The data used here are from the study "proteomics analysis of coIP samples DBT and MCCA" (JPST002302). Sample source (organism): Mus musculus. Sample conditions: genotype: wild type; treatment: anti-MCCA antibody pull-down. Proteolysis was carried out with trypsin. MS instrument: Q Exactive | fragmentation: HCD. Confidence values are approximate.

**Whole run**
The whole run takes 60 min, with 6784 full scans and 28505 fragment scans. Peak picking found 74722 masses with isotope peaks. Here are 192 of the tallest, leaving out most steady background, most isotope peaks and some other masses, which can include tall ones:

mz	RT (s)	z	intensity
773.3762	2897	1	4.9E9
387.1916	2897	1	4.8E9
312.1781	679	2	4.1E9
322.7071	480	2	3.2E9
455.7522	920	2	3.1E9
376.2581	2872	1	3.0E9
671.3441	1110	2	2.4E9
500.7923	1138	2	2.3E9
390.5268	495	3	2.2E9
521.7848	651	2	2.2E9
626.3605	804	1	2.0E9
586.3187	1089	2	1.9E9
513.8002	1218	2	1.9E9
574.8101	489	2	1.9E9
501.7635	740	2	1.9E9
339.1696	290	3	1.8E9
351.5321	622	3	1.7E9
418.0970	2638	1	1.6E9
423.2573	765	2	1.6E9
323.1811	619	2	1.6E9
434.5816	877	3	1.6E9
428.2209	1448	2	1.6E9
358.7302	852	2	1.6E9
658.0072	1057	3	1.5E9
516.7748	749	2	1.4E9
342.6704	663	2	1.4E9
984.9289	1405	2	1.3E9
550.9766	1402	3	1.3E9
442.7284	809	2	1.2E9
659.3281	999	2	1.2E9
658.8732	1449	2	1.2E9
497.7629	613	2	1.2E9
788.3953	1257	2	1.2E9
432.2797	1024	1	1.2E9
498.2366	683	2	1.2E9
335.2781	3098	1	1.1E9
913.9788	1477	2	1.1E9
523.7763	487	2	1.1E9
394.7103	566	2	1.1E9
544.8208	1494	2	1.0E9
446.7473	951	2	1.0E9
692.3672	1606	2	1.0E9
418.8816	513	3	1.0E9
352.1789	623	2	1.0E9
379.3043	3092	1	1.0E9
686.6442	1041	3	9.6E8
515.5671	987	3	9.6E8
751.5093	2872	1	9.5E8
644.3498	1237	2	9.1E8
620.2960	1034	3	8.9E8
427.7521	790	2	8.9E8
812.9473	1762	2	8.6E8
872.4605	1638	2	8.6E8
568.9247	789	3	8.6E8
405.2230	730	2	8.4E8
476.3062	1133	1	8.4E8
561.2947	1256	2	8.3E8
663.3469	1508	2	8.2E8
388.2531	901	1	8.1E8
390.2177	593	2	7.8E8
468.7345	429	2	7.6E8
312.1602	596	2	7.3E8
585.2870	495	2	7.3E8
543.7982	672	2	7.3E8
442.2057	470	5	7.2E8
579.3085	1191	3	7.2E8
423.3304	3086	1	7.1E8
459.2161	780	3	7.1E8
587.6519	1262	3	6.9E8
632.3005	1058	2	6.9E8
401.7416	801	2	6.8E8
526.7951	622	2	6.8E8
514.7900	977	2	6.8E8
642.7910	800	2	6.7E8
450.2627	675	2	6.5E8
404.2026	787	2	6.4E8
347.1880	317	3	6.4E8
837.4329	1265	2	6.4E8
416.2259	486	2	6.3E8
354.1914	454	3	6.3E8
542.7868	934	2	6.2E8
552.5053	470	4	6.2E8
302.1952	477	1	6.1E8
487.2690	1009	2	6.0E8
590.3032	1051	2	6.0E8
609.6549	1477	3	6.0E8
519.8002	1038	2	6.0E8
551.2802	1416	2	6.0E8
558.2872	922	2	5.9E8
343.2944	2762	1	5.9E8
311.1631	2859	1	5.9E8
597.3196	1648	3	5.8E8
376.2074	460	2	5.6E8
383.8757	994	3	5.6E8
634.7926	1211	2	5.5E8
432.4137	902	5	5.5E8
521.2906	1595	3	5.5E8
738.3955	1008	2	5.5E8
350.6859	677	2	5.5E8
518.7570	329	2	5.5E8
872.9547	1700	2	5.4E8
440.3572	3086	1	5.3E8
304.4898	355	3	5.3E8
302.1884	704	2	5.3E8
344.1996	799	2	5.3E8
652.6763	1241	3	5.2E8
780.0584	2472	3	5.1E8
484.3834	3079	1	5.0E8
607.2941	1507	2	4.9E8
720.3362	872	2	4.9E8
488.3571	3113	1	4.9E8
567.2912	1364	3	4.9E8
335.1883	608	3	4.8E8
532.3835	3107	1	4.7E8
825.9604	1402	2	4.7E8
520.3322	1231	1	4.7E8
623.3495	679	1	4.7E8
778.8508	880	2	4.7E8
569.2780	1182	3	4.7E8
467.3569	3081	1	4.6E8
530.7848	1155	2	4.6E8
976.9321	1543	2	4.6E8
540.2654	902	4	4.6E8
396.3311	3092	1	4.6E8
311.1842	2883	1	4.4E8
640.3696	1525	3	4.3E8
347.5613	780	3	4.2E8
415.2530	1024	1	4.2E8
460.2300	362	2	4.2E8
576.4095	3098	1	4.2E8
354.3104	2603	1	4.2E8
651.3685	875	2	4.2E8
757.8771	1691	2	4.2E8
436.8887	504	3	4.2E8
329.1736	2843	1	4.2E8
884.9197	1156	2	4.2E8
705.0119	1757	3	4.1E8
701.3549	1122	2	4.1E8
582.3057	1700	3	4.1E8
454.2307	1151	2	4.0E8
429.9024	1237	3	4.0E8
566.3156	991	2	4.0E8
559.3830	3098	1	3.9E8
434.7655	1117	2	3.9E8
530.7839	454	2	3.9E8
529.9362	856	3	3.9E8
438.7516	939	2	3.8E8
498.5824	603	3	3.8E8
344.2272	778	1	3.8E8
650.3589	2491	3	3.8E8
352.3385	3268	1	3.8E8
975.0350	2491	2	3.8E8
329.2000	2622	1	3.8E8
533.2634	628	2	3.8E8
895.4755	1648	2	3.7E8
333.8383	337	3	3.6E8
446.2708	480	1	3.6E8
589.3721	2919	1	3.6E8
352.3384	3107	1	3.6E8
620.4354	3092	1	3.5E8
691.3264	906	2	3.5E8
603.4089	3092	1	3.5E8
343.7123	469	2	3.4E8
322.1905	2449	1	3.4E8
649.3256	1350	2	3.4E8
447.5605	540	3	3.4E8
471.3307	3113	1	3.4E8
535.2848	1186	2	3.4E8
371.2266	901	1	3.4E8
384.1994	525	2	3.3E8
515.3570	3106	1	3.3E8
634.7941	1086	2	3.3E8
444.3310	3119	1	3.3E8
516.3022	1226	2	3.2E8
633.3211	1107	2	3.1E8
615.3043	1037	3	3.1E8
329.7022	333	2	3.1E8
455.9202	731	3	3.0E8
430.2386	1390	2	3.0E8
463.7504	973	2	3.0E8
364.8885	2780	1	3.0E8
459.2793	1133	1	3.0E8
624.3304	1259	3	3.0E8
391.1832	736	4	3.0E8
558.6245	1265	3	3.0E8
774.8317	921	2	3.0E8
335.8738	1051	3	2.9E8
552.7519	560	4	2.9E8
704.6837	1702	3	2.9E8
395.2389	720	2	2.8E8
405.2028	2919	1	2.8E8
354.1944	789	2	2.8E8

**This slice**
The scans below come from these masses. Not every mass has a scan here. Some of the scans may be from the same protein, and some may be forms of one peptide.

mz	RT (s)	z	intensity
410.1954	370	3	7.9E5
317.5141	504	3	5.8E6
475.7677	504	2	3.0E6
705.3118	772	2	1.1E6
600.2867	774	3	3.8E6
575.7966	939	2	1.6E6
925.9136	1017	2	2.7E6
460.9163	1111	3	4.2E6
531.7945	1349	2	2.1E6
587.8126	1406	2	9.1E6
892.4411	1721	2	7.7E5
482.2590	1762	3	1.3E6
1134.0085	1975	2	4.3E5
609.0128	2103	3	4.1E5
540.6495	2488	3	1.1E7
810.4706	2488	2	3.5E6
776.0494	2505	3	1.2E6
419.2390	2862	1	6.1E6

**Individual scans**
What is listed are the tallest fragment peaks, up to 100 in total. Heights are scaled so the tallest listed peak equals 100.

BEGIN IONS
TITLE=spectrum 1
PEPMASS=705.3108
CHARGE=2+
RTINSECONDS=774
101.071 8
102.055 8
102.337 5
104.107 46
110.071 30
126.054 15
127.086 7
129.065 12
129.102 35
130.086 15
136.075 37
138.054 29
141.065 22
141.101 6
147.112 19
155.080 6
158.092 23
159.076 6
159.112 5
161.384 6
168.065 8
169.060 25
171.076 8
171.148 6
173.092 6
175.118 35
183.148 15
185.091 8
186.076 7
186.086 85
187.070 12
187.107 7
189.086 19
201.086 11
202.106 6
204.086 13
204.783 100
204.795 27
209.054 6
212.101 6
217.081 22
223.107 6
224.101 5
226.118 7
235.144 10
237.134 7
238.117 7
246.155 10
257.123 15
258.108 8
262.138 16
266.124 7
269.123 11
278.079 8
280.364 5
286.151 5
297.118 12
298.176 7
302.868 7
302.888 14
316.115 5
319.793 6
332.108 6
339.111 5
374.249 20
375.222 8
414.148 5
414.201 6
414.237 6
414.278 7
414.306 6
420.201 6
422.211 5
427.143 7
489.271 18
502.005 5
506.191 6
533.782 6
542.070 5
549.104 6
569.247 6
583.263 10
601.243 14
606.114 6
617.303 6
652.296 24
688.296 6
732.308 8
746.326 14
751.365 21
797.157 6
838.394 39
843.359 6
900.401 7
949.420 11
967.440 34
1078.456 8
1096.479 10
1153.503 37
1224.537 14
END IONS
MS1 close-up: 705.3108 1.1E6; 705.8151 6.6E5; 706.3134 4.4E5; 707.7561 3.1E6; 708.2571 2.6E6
Fragment assignments: y1 +K = 147.112; y2 +D = 262.138; y3 +L = 375.222; y4 +N = 489.271; y5 +M[Dioxidation] = 652.296; y6 +V = 751.365; y7 +S = 838.394; y8 +E = 967.440; y9 +E = 1096.479; y10 +G = 1153.503; y11 +A = 1224.537; b2 +AN = 186.086; b3 +A = 257.123; y1-H2O = 129.102; y1-NH3 = 130.086; y8-H2O = 949.420; y9-H2O = 1078.456; b2-NH3 = 169.060; b4-NH3 = 297.118; a2 = 158.092; internal AGE = 258.108; internal GEE = 316.115; internal M[Dioxidation]NLD = 506.191; imm. E = 102.055
Candidate: ANAGEESVM[Dioxidation]NLDK
Match probability: 0.90

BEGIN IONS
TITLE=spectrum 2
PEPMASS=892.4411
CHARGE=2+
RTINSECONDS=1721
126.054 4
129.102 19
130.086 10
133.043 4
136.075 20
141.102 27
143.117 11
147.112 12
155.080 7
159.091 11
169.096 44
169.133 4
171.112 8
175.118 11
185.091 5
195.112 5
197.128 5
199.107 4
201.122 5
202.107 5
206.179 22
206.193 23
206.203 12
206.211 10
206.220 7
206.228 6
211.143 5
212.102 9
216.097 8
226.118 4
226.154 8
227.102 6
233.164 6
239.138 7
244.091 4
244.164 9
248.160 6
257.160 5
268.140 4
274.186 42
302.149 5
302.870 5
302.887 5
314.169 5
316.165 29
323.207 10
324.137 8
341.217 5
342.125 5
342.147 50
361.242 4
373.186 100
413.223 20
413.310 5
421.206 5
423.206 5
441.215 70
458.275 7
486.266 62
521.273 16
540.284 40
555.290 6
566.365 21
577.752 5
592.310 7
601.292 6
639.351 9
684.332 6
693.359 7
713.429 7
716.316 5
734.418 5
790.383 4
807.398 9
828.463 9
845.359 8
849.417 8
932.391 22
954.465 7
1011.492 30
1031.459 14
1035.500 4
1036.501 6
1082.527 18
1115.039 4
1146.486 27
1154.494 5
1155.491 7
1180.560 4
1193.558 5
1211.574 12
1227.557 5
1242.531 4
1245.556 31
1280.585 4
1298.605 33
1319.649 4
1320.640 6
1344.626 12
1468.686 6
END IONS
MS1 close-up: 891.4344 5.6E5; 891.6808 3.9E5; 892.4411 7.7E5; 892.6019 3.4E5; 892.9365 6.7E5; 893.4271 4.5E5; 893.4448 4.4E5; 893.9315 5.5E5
Fragment assignments: y1 +K = 147.112; y2 +T = 248.160; y3 +L = 361.242; y4 +C[Carbamidomethyl] = 521.273; y5 +A = 592.310; y6 +T = 693.359; y7 +N = 807.398; y8 +F = 954.465; y9 +G = 1011.492; y10 +A = 1082.527; y11 +E = 1211.574; y12 +S = 1298.605; b2 +[Delta:H(2)C(2)]-AA = 169.096; b3 +F = 316.165; b4 +G = 373.186; b5 +L = 486.266; y1-H2O = 129.102; y1-NH3 = 130.086; y11-H2O = 1193.558; y12-H2O = 1280.585; b6-H2O = 555.290; b7-H2O = 684.332; a2 = 141.102; a5 = 458.275; imm. C(cam) = 133.043
Candidate: [Delta:H(2)C(2)]-AAFGLSEAGFNTAC[Carbamidomethyl]LTK
Match probability: 0.90

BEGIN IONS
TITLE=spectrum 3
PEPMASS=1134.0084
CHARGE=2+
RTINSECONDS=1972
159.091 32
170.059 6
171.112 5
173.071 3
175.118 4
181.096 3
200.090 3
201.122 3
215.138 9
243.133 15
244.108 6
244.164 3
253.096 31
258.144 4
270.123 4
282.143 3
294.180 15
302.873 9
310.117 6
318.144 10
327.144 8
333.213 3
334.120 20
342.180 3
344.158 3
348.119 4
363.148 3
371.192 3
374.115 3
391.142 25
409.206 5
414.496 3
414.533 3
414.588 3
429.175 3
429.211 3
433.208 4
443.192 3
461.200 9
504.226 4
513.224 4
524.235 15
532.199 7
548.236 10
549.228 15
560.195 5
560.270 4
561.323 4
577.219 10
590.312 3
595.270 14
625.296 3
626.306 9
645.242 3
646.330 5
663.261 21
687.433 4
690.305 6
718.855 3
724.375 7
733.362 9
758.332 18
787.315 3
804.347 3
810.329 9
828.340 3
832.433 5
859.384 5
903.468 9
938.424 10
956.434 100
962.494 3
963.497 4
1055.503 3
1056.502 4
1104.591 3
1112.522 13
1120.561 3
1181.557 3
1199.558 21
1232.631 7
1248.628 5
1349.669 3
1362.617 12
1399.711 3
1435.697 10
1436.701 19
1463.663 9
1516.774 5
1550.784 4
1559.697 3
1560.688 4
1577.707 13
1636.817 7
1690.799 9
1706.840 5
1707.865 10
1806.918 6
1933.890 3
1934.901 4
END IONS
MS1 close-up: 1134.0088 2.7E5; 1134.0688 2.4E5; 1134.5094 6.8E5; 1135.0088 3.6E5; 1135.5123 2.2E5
Fragment assignments: y2 +FK = 294.180; y3 +D = 409.206; y4 +D = 524.235; y5 +A = 595.270; y6 +Y = 758.332; y7 +T = 859.384; y8 +P = 956.434; y9 +V = 1055.503; y10 +G = 1112.522; y11 +S = 1199.558; y12 +Y = 1362.617; y13 +T = 1463.663; y14 +N = 1577.707; y15 +I = 1690.799; y17 +GW = 1933.890; b2 +WM[Oxidation] = 334.120; b3 +G = 391.142; b4 +W = 577.219; b5 +I = 690.305; b6 +N = 804.347; y8-H2O = 938.424; y14-H2O = 1559.697; y14-NH3 = 1560.688; b2-CH4SO = 270.123; b3-CH4SO = 327.144; b4-CH4SO = 513.224; b5-CH4SO = 626.306; b6-NH3 = 787.315; a3 = 363.148; a4 = 549.228; internal GW = 244.108; internal PTYA = 433.208; internal M[Oxidation]GWI = 504.226; internal PTYAD = 548.236; internal PTYADD = 663.261; imm. W = 159.091; y9 isotope = 1056.502; y17 isotope = 1934.901
Candidate: WM[Oxidation]GWINTYSGVPTYADDFK
Match probability: 0.99

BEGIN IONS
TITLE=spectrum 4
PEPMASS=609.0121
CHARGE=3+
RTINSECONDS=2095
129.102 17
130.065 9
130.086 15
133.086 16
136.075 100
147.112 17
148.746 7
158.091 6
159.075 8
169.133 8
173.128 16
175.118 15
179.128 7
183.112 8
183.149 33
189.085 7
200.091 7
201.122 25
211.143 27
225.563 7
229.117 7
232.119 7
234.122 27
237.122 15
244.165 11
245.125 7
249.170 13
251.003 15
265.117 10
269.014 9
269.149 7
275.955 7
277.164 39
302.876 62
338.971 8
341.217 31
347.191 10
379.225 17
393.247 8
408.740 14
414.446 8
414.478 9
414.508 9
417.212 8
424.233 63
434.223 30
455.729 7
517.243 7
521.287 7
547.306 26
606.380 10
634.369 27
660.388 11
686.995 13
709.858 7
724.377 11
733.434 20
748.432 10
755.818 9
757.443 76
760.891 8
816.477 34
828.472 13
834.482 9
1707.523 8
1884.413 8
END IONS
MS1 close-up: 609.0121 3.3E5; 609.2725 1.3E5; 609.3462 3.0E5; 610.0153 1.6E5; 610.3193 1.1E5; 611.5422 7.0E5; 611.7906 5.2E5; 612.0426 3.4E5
Fragment assignments: y1 +K = 147.112; y3 +AE = 347.191; y4 +S = 434.223; y5 +I = 547.306; y6 +I = 660.388; y7 +P = 757.443; y7²⁺ = 379.225; y8 +A = 828.472; b2 +[Delta:H(2)C(2)]-IH = 277.164; b3 +F = 424.233; b4 +P = 521.287; b5 +L = 634.369; b6 +V = 733.434; b7 +T = 834.482; y1-H2O = 129.102; y1-NH3 = 130.086; b7-H2O = 816.477; b7-H2O²⁺ = 408.740; a2 = 249.170; internal SA = 159.075; internal VT-CO = 173.128; internal VT-H2O = 183.112; internal PL-CO = 183.149; internal VT = 201.122; internal PL = 211.143; internal TY-CO = 237.122; internal TY = 265.117; imm. Y = 136.075
Candidate: [Delta:H(2)C(2)]-IHFPLVTYAPIISAEK
Match probability: 0.85

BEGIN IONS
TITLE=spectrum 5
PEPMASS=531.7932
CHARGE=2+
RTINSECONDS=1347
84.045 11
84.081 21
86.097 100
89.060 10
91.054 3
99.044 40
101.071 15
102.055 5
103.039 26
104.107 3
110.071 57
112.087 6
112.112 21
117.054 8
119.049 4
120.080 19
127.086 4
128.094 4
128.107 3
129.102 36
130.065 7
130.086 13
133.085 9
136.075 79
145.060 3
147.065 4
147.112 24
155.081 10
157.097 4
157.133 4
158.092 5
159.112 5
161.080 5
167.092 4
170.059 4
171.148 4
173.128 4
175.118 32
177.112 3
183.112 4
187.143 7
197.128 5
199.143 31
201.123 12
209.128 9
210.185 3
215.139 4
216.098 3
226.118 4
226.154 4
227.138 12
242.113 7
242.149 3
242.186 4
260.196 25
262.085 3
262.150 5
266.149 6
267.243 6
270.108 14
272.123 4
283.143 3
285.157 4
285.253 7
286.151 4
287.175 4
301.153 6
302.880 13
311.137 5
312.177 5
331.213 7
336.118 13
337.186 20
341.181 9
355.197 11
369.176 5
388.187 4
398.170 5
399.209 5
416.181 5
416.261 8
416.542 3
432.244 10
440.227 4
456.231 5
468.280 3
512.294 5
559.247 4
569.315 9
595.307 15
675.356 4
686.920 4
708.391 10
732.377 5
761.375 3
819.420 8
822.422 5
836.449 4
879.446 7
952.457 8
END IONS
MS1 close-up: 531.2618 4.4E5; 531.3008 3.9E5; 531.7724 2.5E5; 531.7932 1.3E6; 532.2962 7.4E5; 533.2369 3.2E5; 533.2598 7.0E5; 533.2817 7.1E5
Fragment assignments: y1 +K = 147.112; y2 +L = 260.196; y4 +GD = 432.244; y5 +Y = 595.307; y6 +L = 708.391; y7 +Q = 836.449; b2 +[Delta:H(2)C(2)]-IS = 227.138; b3 +Q = 355.197; b4 +L = 468.280; y1-H2O = 129.102; y1-NH3 = 130.086; y2-H2O = 242.186; y7-NH3 = 819.420; b2-H2O = 209.128; b3-H2O = 337.186; a1 = 112.112; a2 = 199.143; internal YGD = 336.118; imm. Q-NH3 = 84.045; imm. K-NH3 = 84.081; imm. L/I = 86.097; imm. Q = 101.071; imm. Y = 136.075
Candidate: [Delta:H(2)C(2)]-ISQLYGDLK
Match probability: 0.90

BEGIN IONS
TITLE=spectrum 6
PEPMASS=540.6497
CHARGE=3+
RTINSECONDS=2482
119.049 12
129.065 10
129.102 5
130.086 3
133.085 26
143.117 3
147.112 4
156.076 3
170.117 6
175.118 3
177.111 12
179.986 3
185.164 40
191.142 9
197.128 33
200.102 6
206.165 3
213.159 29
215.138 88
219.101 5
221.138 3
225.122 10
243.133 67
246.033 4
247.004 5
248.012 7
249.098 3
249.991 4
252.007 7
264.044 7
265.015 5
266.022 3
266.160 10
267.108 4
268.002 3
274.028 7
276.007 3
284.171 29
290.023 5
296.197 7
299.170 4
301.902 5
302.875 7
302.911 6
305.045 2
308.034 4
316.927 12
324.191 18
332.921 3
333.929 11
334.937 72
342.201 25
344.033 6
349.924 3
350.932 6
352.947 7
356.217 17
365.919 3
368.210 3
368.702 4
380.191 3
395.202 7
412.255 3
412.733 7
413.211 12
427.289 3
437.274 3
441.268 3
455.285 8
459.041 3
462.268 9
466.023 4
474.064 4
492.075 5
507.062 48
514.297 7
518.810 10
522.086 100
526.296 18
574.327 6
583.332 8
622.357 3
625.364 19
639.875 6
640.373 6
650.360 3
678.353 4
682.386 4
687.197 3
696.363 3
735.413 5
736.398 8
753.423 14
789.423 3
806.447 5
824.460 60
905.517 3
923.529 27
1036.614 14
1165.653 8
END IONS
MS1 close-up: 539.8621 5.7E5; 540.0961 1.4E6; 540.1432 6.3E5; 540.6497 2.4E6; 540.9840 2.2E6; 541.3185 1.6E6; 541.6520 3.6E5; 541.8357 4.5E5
Fragment assignments: y1 +K = 147.112; y2 +H = 284.171; y3 +E = 413.211; y4 +L = 526.296; y5 +V = 625.364; y6 +Q = 753.423; y7 +A = 824.460; y7²⁺ = 412.733; y8 +V = 923.529; y8²⁺ = 462.268; y9 +L = 1036.614; y9²⁺ = 518.810; y10 +E = 1165.653; y10²⁺ = 583.332; y11²⁺ +L = 639.875; b2 +EI = 243.133; b3 +V = 342.201; b4 +L = 455.285; y1-H2O = 129.102; y1-NH3 = 130.086; y2-H2O = 266.160; y3-H2O = 395.202; y6-H2O = 735.413; y6-NH3 = 736.398; y6-H2O²⁺ = 368.210; y6-NH3²⁺ = 368.702; y7-H2O = 806.447; y8-H2O = 905.517; y10-H2O²⁺ = 574.327; b2-H2O = 225.122; b3-H2O = 324.191; b4-H2O = 437.274; a2 = 215.138; a4 = 427.289; internal IV-CO = 185.164; internal AQ = 200.102; internal IV = 213.159; internal EH-H2O = 249.098; internal EH = 267.108; internal VAQ = 299.170; internal LEL = 356.217; internal LEH = 380.191; internal LVAQ = 412.255; y11²⁺ isotope = 640.373
Candidate: EIVLELVAQVLEHK
Match probability: 0.99

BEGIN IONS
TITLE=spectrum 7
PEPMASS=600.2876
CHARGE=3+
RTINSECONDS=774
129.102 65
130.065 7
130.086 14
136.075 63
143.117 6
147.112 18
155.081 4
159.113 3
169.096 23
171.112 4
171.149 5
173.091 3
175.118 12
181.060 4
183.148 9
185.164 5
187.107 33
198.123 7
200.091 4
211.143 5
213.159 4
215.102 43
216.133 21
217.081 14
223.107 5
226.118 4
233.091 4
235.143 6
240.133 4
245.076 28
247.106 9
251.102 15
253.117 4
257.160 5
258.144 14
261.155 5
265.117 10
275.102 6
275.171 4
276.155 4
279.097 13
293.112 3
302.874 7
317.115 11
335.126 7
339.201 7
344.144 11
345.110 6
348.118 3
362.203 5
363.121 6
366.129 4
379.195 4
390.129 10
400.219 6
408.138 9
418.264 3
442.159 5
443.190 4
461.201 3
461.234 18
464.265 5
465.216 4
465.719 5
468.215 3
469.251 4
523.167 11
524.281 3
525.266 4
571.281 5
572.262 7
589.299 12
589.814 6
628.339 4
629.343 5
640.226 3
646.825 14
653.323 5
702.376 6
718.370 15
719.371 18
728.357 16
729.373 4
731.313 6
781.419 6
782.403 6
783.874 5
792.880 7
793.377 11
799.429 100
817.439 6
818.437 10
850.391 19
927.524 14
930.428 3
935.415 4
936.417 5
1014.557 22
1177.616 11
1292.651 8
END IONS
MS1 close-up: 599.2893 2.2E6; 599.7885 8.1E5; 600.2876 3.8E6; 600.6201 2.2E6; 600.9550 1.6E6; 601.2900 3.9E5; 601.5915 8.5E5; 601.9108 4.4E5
Fragment assignments: y1 +K = 147.112; y2 +Q = 275.171; y4 +GQ[Deamidated] = 461.234; y6 +IQ = 702.376; y7 +P = 799.429; y7²⁺ = 400.219; y8 +K = 927.524; y8²⁺ = 464.265; y9 +S = 1014.557; y10 +Y = 1177.616; y11 +D = 1292.651; y11²⁺ = 646.825; y12²⁺ +Y = 728.357; y13²⁺ +E = 792.880; y14²⁺ +D = 850.391; b2 +VD = 215.102; b3 +E = 344.144; y1-H2O = 129.102; y1-NH3 = 130.086; y2-H2O = 257.160; y2-NH3 = 258.144; y5-NH3 = 572.262; y7-NH3 = 782.403; y13-H2O²⁺ = 783.874; a2 = 187.107; internal PI-CO = 183.148; internal SK-H2O = 198.123; internal PI = 211.143; internal SK = 216.133; internal DE-CO = 217.081; internal YS-CO = 223.107; internal YS-H2O = 233.091; internal DE = 245.076; internal YS = 251.102; internal EY-CO = 265.117; internal EY-H2O = 275.102; internal YD = 279.097; internal EY = 293.112; internal PIQ = 339.201; internal DYS-H2O = 348.118; internal DYS = 366.129; internal YSK = 379.195; internal DEY-H2O = 390.129; internal DEY = 408.138; internal YDY = 442.159; internal QGQ[Deamidated]Q = 443.190; internal DEYD = 523.167; internal PIQGQ[Deamidated] = 525.266; internal PIQGQ[Deamidated]Q = 653.323; imm. Y = 136.075; y13²⁺ isotope = 793.377
Candidate: VDEYDYSKPIQGQ[Deamidated]QK
Match probability: 0.90
Could also be: VDEYDYSKPIQGQQ[Deamidated]K (prob. 0.10)

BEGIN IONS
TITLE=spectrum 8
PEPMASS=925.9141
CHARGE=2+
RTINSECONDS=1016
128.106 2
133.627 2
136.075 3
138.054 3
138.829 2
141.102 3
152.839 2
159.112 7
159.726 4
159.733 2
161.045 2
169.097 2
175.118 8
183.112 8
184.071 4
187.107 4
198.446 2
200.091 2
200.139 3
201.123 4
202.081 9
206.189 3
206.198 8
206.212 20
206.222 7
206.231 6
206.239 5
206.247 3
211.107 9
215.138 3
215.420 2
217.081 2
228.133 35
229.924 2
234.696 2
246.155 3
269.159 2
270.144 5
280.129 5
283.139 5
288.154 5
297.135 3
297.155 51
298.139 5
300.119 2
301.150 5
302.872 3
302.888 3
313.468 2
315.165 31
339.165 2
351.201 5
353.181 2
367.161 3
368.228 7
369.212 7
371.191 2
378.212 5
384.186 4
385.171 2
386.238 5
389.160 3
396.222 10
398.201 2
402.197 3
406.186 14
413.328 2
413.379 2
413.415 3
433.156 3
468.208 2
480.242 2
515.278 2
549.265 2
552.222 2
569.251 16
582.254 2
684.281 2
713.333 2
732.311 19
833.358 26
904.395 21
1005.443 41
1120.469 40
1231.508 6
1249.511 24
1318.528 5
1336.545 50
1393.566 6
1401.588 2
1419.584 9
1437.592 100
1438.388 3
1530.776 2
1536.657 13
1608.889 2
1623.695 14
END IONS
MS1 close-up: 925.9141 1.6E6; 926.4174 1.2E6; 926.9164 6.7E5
Fragment assignments: y1 +R = 175.118; y2 +A = 246.155; y3 +C[Carbamidomethyl] = 406.186; y4 +Y = 569.251; y5 +Y = 732.311; y6 +T = 833.358; y7 +A = 904.395; y8 +T = 1005.443; y9 +D = 1120.469; y10 +E = 1249.511; y11 +S = 1336.545; y12 +T = 1437.592; y13 +V = 1536.657; y14 +S = 1623.695; b2 +LN = 228.133; b3 +S = 315.165; b5 +VT = 515.278; y3-NH3 = 389.160; y4-NH3 = 552.222; y10-H2O = 1231.508; y11-H2O = 1318.528; y12-H2O = 1419.584; b2-NH3 = 211.107; b3-H2O = 297.155; b3-NH3 = 298.139; b4-H2O = 396.222; a2 = 200.139; internal SV-CO = 159.112; internal SV-H2O = 169.097; internal VT-H2O = 183.112; internal NS-H2O = 184.071; internal SV = 187.107; internal VT = 201.123; internal NS = 202.081; internal SE = 217.081; internal SVT-H2O = 270.144; internal NSV-H2O = 283.139; internal SVT = 288.154; internal NSV = 301.150; internal NSVT = 402.197; internal TSED = 433.156; imm. Y = 136.075
Candidate: LNSVTSEDTATYYC[Carbamidomethyl]AR
Match probability: 0.75

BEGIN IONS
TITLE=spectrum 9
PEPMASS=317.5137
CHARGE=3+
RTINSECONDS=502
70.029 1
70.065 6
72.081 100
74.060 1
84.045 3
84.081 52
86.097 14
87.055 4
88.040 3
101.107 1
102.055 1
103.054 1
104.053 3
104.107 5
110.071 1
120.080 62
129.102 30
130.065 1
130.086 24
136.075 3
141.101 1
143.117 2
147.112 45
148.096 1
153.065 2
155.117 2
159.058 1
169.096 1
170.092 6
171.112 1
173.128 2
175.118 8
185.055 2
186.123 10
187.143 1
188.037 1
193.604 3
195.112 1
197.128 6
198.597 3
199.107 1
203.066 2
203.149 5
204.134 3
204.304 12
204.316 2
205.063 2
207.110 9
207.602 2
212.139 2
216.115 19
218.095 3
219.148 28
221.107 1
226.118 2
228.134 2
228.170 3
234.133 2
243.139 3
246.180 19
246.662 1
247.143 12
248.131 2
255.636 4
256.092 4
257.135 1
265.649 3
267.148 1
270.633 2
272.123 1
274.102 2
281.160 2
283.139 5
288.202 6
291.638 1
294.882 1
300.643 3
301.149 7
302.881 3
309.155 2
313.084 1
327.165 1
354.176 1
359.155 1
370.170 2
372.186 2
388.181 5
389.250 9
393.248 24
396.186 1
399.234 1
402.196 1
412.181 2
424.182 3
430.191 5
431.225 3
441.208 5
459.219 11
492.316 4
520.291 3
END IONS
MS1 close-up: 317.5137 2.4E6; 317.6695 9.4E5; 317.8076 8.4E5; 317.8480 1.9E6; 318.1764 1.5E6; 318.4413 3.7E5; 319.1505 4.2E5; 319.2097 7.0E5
Fragment assignments: y1 +K = 147.112; y1²⁺ = 74.060; y2 +V = 246.180; y3 +F = 393.248; y3²⁺ = 197.128; y4 +V = 492.316; y4²⁺ = 246.662; b2 +GK = 186.123; b3 +D = 301.149; b4 +S = 388.181; b5 +A = 459.219; y1-H2O = 129.102; y1-NH3 = 130.086; y2-H2O = 228.170; b2-NH3 = 169.096; b3-H2O = 283.139; b4-H2O = 370.170; b5-H2O = 441.208; b5-H2O²⁺ = 221.107; a5 = 431.225; internal AV-CO = 143.117; internal AV = 171.112; internal DS-H2O = 185.055; internal DS = 203.066; internal VF-CO = 219.148; internal VF = 247.143; internal DSA-H2O = 256.092; internal DSA = 274.102; internal KDSA = 402.196; imm. V = 72.081; imm. K-NH3 = 84.081; imm. D = 88.040; imm. K = 101.107; imm. F = 120.080
Candidate: GKDSAVFVK
Match probability: 0.99

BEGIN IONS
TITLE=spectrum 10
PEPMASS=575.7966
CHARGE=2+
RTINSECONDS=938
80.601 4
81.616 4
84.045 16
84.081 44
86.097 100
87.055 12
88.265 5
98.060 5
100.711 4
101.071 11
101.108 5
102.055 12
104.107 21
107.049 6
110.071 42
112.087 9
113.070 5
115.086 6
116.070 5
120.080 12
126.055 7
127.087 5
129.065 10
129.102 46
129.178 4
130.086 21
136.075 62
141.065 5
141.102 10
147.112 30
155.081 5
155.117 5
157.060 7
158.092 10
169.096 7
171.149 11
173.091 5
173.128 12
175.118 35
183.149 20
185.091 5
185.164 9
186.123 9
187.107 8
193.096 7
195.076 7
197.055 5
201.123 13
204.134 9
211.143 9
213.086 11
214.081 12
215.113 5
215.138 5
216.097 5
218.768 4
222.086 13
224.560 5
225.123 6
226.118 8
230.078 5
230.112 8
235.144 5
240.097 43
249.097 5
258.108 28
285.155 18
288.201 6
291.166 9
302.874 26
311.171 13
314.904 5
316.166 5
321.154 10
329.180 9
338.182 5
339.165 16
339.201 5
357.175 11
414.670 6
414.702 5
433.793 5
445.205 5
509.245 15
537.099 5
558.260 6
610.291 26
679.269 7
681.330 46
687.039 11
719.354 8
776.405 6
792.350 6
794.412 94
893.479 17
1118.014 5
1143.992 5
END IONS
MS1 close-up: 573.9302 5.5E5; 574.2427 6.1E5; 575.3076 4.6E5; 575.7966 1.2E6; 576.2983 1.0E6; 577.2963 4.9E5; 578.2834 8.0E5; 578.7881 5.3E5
Fragment assignments: y1 +R = 175.118; y5 = 509.245; y6 +T = 610.291; y7 +A = 681.330; y8 +I = 794.412; y9 +V = 893.479; b1 +[Acetyl]-N = 157.060; b2 +T = 258.108; b3 +V = 357.175; y1-NH3 = 158.092; y2-NH3 = 215.113; y8-H2O = 776.405; b2-H2O = 240.097; b3-H2O = 339.165; a1 = 129.065; a2 = 230.112; a3 = 329.180; internal AT-H2O = 155.081; internal AT = 173.091; internal TV-CO = 173.128; internal TV = 201.123; internal TGG = 216.097; imm. L/I = 86.097; imm. N = 87.055; imm. R-NH3 = 112.087; imm. Y = 136.075
Candidate: [Acetyl]-NTVIATGGYGR
Match probability: 0.85

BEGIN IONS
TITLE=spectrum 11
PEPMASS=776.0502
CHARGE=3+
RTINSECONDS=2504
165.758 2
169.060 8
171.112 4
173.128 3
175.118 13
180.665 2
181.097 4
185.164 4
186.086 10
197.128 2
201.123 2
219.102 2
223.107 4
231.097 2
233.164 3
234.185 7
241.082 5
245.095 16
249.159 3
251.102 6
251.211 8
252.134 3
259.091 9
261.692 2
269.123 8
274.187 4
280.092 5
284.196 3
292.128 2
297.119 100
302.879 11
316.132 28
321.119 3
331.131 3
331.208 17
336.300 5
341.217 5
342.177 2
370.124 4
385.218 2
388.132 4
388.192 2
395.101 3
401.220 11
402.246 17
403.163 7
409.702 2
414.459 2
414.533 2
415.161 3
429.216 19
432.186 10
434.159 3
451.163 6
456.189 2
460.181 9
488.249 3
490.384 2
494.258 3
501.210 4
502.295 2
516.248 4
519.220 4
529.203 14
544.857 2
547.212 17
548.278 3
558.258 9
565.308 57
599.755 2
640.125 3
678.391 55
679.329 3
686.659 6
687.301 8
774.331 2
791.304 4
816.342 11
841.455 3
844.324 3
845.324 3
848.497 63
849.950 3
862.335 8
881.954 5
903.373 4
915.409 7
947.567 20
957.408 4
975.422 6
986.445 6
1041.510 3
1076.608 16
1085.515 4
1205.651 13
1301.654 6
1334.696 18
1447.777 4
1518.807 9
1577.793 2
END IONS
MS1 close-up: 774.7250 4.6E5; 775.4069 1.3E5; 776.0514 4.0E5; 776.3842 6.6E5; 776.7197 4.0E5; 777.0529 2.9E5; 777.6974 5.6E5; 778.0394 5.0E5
Fragment assignments: none
Candidate: unidentified

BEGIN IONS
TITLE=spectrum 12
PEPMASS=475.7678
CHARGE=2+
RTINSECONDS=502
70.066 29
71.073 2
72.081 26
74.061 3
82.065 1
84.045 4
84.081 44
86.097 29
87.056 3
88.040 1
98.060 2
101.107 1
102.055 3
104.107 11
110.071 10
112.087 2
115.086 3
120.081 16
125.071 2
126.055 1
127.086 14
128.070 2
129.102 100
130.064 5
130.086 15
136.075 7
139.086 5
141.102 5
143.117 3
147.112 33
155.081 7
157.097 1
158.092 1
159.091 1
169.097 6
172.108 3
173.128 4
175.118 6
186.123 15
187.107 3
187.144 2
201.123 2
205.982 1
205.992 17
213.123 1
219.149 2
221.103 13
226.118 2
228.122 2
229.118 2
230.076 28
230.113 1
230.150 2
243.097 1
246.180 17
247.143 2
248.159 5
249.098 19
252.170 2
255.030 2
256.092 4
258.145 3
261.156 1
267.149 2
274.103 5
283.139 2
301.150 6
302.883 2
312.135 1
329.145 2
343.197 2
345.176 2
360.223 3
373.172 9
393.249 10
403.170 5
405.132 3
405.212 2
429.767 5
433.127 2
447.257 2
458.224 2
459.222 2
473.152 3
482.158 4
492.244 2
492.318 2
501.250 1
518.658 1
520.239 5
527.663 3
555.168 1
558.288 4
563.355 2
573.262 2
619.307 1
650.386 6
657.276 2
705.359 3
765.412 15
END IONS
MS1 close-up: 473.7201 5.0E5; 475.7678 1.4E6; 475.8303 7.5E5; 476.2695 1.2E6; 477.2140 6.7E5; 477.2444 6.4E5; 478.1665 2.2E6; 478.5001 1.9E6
Same neutral mass as scan 9, at another charge and at about the same time. Shared peaks include that scan's b2, b3, b5, y1, y2, y3 and y4.
Fragment assignments: y1 +K = 147.112; y2 +V = 246.180; y3 +F = 393.249; y4 +V = 492.318; y5 +A = 563.355; y6 +S = 650.386; y7 +D = 765.412; y8²⁺ +K = 447.257; b2 +GK = 186.123; b3 +D = 301.150; b5 +SA = 459.222; b5²⁺ = 230.113; b6 +V = 558.288; b7 +F = 705.359; y1-H2O = 129.102; y1-NH3 = 130.086; b2-NH3 = 169.097; b3-H2O = 283.139; internal DSA-H2O = 256.092; internal SAV = 258.145; internal DSA = 274.103; internal DSAV = 373.172; internal SAVF = 405.212; imm. V = 72.081; imm. K-NH3 = 84.081; imm. D = 88.040; imm. K = 101.107; imm. F = 120.081
Candidate: GKDSAVFVK
Match probability: 0.99

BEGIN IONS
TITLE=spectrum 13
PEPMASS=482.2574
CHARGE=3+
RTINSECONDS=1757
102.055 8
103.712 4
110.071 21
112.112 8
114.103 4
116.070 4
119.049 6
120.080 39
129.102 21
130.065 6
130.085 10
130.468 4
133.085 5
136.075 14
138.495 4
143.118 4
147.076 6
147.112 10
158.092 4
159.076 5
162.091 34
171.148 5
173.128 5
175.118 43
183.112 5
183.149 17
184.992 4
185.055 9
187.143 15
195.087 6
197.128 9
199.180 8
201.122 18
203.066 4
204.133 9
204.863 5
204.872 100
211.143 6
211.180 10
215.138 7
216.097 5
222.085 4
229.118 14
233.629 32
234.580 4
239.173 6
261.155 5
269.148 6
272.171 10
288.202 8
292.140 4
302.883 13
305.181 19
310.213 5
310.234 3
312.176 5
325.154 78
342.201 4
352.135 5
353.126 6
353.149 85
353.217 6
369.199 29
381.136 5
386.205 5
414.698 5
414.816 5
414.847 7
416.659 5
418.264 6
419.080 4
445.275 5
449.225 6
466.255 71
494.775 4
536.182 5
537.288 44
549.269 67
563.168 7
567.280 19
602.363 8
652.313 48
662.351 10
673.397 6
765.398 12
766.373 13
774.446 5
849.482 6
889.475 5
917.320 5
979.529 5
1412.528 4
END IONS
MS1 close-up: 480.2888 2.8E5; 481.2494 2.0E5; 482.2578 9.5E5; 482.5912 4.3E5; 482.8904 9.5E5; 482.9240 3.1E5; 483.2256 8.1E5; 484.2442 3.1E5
Fragment assignments: y1 +R = 175.118; y2 +H = 312.176; y3 +G = 369.199; y4 +P = 466.255; y4²⁺ = 233.629; y5 +A = 537.288; y5²⁺ = 269.148; y6 +D = 652.313; y7 +I = 765.398; b2 +[Delta:H(2)C(2)]-YY = 353.149; b4 +IT = 567.280; y1-NH3 = 158.092; y4-NH3 = 449.225; b4-H2O = 549.269; b5-H2O = 662.351; a1 = 162.091; a2 = 325.154; internal IT-CO = 187.143; internal GH = 195.087; internal IT-H2O = 197.128; internal ID-CO = 201.122; internal IT = 215.138; internal ID = 229.118; internal PGH = 292.140; internal IID = 342.201; imm. H = 110.071; imm. Y = 136.075
Candidate: [Delta:H(2)C(2)]-YYITIIDAPGHR
Match probability: 0.90

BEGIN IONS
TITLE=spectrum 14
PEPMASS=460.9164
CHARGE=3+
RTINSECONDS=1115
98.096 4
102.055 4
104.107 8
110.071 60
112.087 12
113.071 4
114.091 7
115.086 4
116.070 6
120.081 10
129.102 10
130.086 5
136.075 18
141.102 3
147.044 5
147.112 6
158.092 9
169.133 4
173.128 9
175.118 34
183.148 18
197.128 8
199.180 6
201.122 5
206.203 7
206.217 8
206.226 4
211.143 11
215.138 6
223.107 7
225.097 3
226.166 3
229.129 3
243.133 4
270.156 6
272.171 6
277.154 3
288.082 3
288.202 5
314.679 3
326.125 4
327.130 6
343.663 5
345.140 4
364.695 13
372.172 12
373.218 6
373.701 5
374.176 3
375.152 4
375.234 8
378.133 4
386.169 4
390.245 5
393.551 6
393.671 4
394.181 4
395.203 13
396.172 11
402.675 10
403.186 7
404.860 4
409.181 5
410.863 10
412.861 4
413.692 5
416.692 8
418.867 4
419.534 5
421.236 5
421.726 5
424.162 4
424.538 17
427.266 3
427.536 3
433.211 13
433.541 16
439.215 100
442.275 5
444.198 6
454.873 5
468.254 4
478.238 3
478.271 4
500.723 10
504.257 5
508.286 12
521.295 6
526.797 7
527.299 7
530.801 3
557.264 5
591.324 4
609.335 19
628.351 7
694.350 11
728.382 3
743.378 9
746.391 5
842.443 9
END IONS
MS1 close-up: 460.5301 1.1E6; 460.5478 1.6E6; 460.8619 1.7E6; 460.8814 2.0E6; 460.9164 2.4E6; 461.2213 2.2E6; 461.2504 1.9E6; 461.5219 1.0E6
Fragment assignments: y1 +R = 175.118; y3 +YG = 395.203; y4 +L = 508.286; y5 +T = 609.335; y6 +H = 746.391; y6²⁺ = 373.701; b4 = 409.181; y1-NH3 = 158.092; y5-H2O = 591.324; y6-H2O = 728.382; y6-H2O²⁺ = 364.695; y7-NH3 = 842.443; y7-H2O²⁺ = 421.236; y7-NH3²⁺ = 421.726; y8-NH3²⁺ = 478.271; y9-H2O²⁺ = 521.295; b5-H2O = 504.257; imm. H = 110.071; imm. R-NH3 = 112.087; imm. Y = 136.075
Candidate: [Delta:H(2)C(2)]-TGHSLLHTLYGR
Match probability: 0.75

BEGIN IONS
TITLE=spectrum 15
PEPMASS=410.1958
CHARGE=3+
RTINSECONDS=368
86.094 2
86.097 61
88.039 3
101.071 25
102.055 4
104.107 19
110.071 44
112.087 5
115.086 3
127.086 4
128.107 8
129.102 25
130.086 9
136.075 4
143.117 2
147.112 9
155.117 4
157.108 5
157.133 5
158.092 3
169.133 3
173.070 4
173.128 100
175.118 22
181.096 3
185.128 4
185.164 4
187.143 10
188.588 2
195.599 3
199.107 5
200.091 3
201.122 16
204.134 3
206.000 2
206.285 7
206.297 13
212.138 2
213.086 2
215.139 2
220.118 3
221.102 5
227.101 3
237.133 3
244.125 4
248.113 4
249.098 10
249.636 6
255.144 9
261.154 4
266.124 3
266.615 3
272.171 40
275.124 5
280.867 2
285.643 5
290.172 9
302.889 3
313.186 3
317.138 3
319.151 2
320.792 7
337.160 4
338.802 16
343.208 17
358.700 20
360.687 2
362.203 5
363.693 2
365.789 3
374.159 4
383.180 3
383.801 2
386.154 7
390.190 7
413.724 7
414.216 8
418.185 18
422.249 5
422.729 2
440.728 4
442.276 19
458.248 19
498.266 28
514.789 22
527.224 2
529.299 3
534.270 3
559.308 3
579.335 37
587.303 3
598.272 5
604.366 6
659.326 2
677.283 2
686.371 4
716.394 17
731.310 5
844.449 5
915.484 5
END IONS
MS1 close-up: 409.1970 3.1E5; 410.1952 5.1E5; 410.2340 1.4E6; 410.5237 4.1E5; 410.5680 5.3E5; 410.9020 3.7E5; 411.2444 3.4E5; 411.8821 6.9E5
Fragment assignments: y1 +R = 175.118; y2 +P = 272.171; y4 +PE = 498.266; y4²⁺ = 249.636; b2 +RC[Carbamidomethyl] = 317.138; b3 +T = 418.185; b6 +PTD = 731.310; y1-H2O = 157.108; y1-NH3 = 158.092; y2-NH3 = 255.144; b5-H2O = 598.272; a3 = 390.190; imm. D = 88.039; imm. E = 102.055; imm. R-NH3 = 112.087
Candidate: RC[Carbamidomethyl]TPTDPEPR
Match probability: 0.98
Further peaks fit a co-eluting peptide: TVIAQHHVAPR, charge 3, m/z 410.23; its peaks: b2 = 201.122; y3 = 343.208; y4 = 442.276; y5 = 579.335; y6 = 716.394; y7 = 844.449; y8 = 915.484

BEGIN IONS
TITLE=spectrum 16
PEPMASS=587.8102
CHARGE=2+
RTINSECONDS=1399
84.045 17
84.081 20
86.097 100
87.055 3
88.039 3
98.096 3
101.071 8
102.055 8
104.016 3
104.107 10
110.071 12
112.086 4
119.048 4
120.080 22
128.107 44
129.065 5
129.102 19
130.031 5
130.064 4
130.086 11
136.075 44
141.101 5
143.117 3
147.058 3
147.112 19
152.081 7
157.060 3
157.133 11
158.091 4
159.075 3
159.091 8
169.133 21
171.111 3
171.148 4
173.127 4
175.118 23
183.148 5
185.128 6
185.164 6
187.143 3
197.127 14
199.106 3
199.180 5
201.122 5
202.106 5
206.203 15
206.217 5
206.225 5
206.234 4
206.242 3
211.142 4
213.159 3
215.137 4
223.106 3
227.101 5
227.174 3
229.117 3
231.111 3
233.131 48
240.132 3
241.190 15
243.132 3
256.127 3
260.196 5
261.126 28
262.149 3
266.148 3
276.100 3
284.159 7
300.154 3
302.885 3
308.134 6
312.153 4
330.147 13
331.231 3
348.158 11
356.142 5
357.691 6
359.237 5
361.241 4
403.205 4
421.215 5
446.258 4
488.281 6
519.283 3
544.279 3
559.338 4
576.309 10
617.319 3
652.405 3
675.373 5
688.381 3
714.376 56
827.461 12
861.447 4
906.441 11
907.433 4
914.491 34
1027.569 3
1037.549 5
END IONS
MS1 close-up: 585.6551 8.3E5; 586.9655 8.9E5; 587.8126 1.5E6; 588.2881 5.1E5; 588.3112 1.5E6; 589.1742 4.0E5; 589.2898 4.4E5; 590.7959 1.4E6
Fragment assignments: y1 +R = 175.118; y3 +LA = 359.237; y4 +E = 488.281; y5 +E = 617.319; y6 +P = 714.376; y6²⁺ = 357.691; y7 +L = 827.461; y8 +S = 914.491; y9 +L = 1027.569; b2 +M[Oxidation]L = 261.126; b3 +S = 348.158; y1-NH3 = 158.091; b2-CH4SO = 197.127; b3-CH4SO = 284.159; b3-H2O = 330.147; a2 = 233.131; internal PEE = 356.142; imm. E-H2O = 84.045; imm. L/I = 86.097; imm. E = 102.055; imm. R-NH3 = 112.086
Candidate: M[Oxidation]LSLPEELAR
Match probability: 0.99

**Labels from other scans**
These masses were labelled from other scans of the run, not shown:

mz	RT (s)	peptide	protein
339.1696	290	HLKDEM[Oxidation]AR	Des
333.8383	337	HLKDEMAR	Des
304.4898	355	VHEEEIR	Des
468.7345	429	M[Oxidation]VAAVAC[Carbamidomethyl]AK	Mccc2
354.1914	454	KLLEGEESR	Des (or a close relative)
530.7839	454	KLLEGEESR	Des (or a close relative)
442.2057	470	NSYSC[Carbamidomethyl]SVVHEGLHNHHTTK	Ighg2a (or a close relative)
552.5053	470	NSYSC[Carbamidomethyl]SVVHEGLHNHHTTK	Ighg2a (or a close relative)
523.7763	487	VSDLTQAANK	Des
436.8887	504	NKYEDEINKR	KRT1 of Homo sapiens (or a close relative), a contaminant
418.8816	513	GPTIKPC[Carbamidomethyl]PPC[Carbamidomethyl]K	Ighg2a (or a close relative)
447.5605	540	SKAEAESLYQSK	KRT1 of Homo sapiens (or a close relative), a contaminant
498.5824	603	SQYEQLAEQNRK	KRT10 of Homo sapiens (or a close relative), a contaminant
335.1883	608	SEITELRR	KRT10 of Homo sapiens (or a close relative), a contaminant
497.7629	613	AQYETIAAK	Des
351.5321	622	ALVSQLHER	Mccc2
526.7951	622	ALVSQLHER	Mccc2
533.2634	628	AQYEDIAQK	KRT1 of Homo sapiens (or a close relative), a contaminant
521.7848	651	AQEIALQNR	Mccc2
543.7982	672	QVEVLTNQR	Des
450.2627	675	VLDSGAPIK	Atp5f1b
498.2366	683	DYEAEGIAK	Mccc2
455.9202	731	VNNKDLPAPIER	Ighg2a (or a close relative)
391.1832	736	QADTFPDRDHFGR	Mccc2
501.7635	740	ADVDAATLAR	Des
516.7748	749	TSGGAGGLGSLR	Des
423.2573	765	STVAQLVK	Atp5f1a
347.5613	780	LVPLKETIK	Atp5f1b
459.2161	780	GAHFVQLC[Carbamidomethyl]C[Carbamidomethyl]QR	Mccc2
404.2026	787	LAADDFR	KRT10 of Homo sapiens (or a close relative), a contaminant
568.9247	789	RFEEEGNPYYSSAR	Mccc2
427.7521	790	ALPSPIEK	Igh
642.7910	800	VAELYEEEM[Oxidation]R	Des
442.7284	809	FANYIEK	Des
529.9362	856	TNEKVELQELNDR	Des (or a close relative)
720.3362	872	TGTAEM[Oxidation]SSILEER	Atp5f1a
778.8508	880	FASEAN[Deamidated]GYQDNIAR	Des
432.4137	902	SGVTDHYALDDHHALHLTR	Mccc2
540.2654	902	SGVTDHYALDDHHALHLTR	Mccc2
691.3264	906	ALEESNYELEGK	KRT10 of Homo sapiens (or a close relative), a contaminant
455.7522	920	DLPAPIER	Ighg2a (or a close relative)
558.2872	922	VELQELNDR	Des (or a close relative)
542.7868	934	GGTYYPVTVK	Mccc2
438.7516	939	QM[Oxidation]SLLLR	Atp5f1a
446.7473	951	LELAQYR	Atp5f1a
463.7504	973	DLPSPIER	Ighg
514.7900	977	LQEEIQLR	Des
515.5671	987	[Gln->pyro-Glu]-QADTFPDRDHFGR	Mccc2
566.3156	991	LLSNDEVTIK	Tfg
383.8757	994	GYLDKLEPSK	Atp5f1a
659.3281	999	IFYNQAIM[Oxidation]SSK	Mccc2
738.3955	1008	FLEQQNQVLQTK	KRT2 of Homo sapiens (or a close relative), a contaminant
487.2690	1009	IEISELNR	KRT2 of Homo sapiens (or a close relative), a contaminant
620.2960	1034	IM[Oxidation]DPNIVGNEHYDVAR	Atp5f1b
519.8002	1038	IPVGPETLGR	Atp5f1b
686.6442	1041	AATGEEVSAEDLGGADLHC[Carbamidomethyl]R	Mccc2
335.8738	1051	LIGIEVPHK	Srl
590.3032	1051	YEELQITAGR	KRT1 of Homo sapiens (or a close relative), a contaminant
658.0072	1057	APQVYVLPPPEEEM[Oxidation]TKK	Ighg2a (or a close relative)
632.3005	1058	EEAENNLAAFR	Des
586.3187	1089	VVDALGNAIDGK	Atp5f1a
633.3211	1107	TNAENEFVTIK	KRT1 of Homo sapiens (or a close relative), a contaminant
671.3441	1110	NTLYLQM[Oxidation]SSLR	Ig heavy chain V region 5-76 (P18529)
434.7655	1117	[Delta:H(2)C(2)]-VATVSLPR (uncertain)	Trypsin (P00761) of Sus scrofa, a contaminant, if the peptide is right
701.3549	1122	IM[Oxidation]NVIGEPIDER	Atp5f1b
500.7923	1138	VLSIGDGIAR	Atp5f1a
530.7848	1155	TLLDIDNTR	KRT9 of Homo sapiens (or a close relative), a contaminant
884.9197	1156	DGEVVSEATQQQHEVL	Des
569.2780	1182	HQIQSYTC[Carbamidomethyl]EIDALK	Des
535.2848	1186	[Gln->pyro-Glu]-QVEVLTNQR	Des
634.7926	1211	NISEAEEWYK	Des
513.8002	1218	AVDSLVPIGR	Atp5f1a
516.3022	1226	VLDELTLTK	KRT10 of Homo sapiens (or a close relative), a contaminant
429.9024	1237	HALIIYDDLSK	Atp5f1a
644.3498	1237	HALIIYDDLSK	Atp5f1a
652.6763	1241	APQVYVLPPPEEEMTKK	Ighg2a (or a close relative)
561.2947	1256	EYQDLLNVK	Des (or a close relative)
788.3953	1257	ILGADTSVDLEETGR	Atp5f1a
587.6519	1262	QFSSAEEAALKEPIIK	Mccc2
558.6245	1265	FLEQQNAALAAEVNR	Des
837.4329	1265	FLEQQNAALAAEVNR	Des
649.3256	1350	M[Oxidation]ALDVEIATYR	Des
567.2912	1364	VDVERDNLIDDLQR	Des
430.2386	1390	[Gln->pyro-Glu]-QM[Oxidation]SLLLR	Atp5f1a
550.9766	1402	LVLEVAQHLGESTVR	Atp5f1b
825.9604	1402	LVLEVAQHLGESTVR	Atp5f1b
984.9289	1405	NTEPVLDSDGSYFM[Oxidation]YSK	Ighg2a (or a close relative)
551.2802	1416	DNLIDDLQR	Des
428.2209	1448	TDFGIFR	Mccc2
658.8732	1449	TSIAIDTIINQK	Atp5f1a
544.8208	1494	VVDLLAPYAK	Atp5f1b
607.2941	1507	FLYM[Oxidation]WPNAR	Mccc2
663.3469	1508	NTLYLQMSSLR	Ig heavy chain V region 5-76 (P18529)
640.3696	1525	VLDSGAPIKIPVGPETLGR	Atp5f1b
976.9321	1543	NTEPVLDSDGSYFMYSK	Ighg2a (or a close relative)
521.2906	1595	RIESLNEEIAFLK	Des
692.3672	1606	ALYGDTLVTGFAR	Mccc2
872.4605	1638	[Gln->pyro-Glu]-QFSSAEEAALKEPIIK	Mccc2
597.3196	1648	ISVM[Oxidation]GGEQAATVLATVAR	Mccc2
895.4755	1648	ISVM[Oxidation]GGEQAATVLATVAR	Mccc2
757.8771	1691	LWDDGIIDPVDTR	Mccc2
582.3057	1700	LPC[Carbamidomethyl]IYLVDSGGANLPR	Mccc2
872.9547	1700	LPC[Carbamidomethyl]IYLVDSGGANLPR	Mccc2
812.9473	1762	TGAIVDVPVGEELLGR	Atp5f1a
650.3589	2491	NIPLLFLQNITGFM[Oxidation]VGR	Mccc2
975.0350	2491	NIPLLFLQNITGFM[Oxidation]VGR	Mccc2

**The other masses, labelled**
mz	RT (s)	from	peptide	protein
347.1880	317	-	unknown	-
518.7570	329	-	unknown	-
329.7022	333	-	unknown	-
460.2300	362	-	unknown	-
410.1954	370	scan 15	RC[Carbamidomethyl]TPTDPEPR	Snta1
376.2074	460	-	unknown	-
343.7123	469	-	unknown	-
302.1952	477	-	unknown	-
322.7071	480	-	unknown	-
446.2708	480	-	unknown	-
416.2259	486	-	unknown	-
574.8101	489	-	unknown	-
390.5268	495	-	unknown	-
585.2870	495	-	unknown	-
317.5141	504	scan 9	GKDSAVFVK	Lpl
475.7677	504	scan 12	GKDSAVFVK	Lpl
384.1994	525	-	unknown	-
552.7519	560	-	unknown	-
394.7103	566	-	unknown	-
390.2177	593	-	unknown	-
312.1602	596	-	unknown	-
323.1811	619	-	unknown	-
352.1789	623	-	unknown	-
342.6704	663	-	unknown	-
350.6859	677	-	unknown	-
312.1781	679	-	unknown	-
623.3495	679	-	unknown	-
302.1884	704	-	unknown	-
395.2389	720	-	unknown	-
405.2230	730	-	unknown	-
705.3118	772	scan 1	ANAGEESVM[Dioxidation]NLDK	Sdha
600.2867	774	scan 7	VDEYDYSKPIQGQ[Deamidated]QK (site uncertain)	Sdha
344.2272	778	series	probably an ethoxylated polymer, in a series with steps of C2H4O	-
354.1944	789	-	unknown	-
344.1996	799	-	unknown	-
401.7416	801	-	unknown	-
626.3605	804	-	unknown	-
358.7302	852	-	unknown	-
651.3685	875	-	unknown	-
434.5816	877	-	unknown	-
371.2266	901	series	probably an ethoxylated polymer, in a series with steps of C2H4O	-
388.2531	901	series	probably an ethoxylated polymer, in a series with steps of C2H4O	-
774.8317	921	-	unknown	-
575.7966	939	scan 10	[Acetyl]-NTVIATGGYGR	Sdha
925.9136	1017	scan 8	LNSVTSEDTATYYC[Carbamidomethyl]AR (uncertain)	-
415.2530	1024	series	probably an ethoxylated polymer, in a series with steps of C2H4O	-
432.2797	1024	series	probably an ethoxylated polymer, in a series with steps of C2H4O	-
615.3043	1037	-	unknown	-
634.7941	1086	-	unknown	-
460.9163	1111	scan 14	[Delta:H(2)C(2)]-TGHSLLHTLYGR (uncertain)	Sdha, if the peptide is right
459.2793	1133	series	probably an ethoxylated polymer, in a series with steps of C2H4O	-
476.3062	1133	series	probably an ethoxylated polymer, in a series with steps of C2H4O	-
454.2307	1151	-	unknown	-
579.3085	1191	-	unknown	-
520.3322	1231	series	probably an ethoxylated polymer, in a series with steps of C2H4O	-
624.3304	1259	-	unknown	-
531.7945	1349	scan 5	[Delta:H(2)C(2)]-ISQLYGDLK	Sdha
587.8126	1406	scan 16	M[Oxidation]LSLPEELAR	Pdp1
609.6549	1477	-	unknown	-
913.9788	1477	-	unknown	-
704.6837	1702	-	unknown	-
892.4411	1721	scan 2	[Delta:H(2)C(2)]-AAFGLSEAGFNTAC[Carbamidomethyl]LTK	Sdha
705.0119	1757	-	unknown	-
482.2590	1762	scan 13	[Delta:H(2)C(2)]-YYITIIDAPGHR	Eef1a2
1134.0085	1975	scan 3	WM[Oxidation]GWINTYSGVPTYADDFK	Ighv9-3
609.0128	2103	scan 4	[Delta:H(2)C(2)]-IHFPLVTYAPIISAEK	Tuba8
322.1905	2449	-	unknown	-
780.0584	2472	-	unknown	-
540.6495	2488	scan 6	EIVLELVAQVLEHK	Casq2
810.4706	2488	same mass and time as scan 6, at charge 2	EIVLELVAQVLEHK	Casq2
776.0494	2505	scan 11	unknown	-
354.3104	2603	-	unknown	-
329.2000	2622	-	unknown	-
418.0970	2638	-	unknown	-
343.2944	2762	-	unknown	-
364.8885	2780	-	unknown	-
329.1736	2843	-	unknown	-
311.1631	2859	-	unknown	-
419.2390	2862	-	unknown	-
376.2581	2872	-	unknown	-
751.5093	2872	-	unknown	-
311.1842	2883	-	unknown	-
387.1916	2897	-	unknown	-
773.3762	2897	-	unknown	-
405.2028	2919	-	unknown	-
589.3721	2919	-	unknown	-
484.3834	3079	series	probably an ethoxylated polymer, in a series with steps of C2H4O	-
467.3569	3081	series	probably an ethoxylated polymer, in a series with steps of C2H4O	-
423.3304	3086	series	probably an ethoxylated polymer, in a series with steps of C2H4O	-
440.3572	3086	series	probably an ethoxylated polymer, in a series with steps of C2H4O	-
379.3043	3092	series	probably an ethoxylated polymer, in a series with steps of C2H4O	-
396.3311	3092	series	probably an ethoxylated polymer, in a series with steps of C2H4O	-
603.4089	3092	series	probably an ethoxylated polymer, in a series with steps of C2H4O	-
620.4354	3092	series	probably an ethoxylated polymer, in a series with steps of C2H4O	-
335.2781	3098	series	probably an ethoxylated polymer, in a series with steps of C2H4O	-
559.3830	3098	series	probably an ethoxylated polymer, in a series with steps of C2H4O	-
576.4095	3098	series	probably an ethoxylated polymer, in a series with steps of C2H4O	-
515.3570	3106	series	probably an ethoxylated polymer, in a series with steps of C2H4O	-
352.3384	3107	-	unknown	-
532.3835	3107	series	probably an ethoxylated polymer, in a series with steps of C2H4O	-
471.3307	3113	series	probably an ethoxylated polymer, in a series with steps of C2H4O	-
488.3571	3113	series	probably an ethoxylated polymer, in a series with steps of C2H4O	-
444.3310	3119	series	probably an ethoxylated polymer, in a series with steps of C2H4O	-
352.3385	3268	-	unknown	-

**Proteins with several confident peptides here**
- Scans 1, 2, 5, 7 and 10: 5 peptides of Succinate dehydrogenase [ubiquinone] flavoprotein subunit, mitochondrial (Sdha, Q8K2B3). These scans cover residues 76-92, 251-261, 486-498, 539-547 and 601-615 of its 664 residues. Scan 14 may belong here too.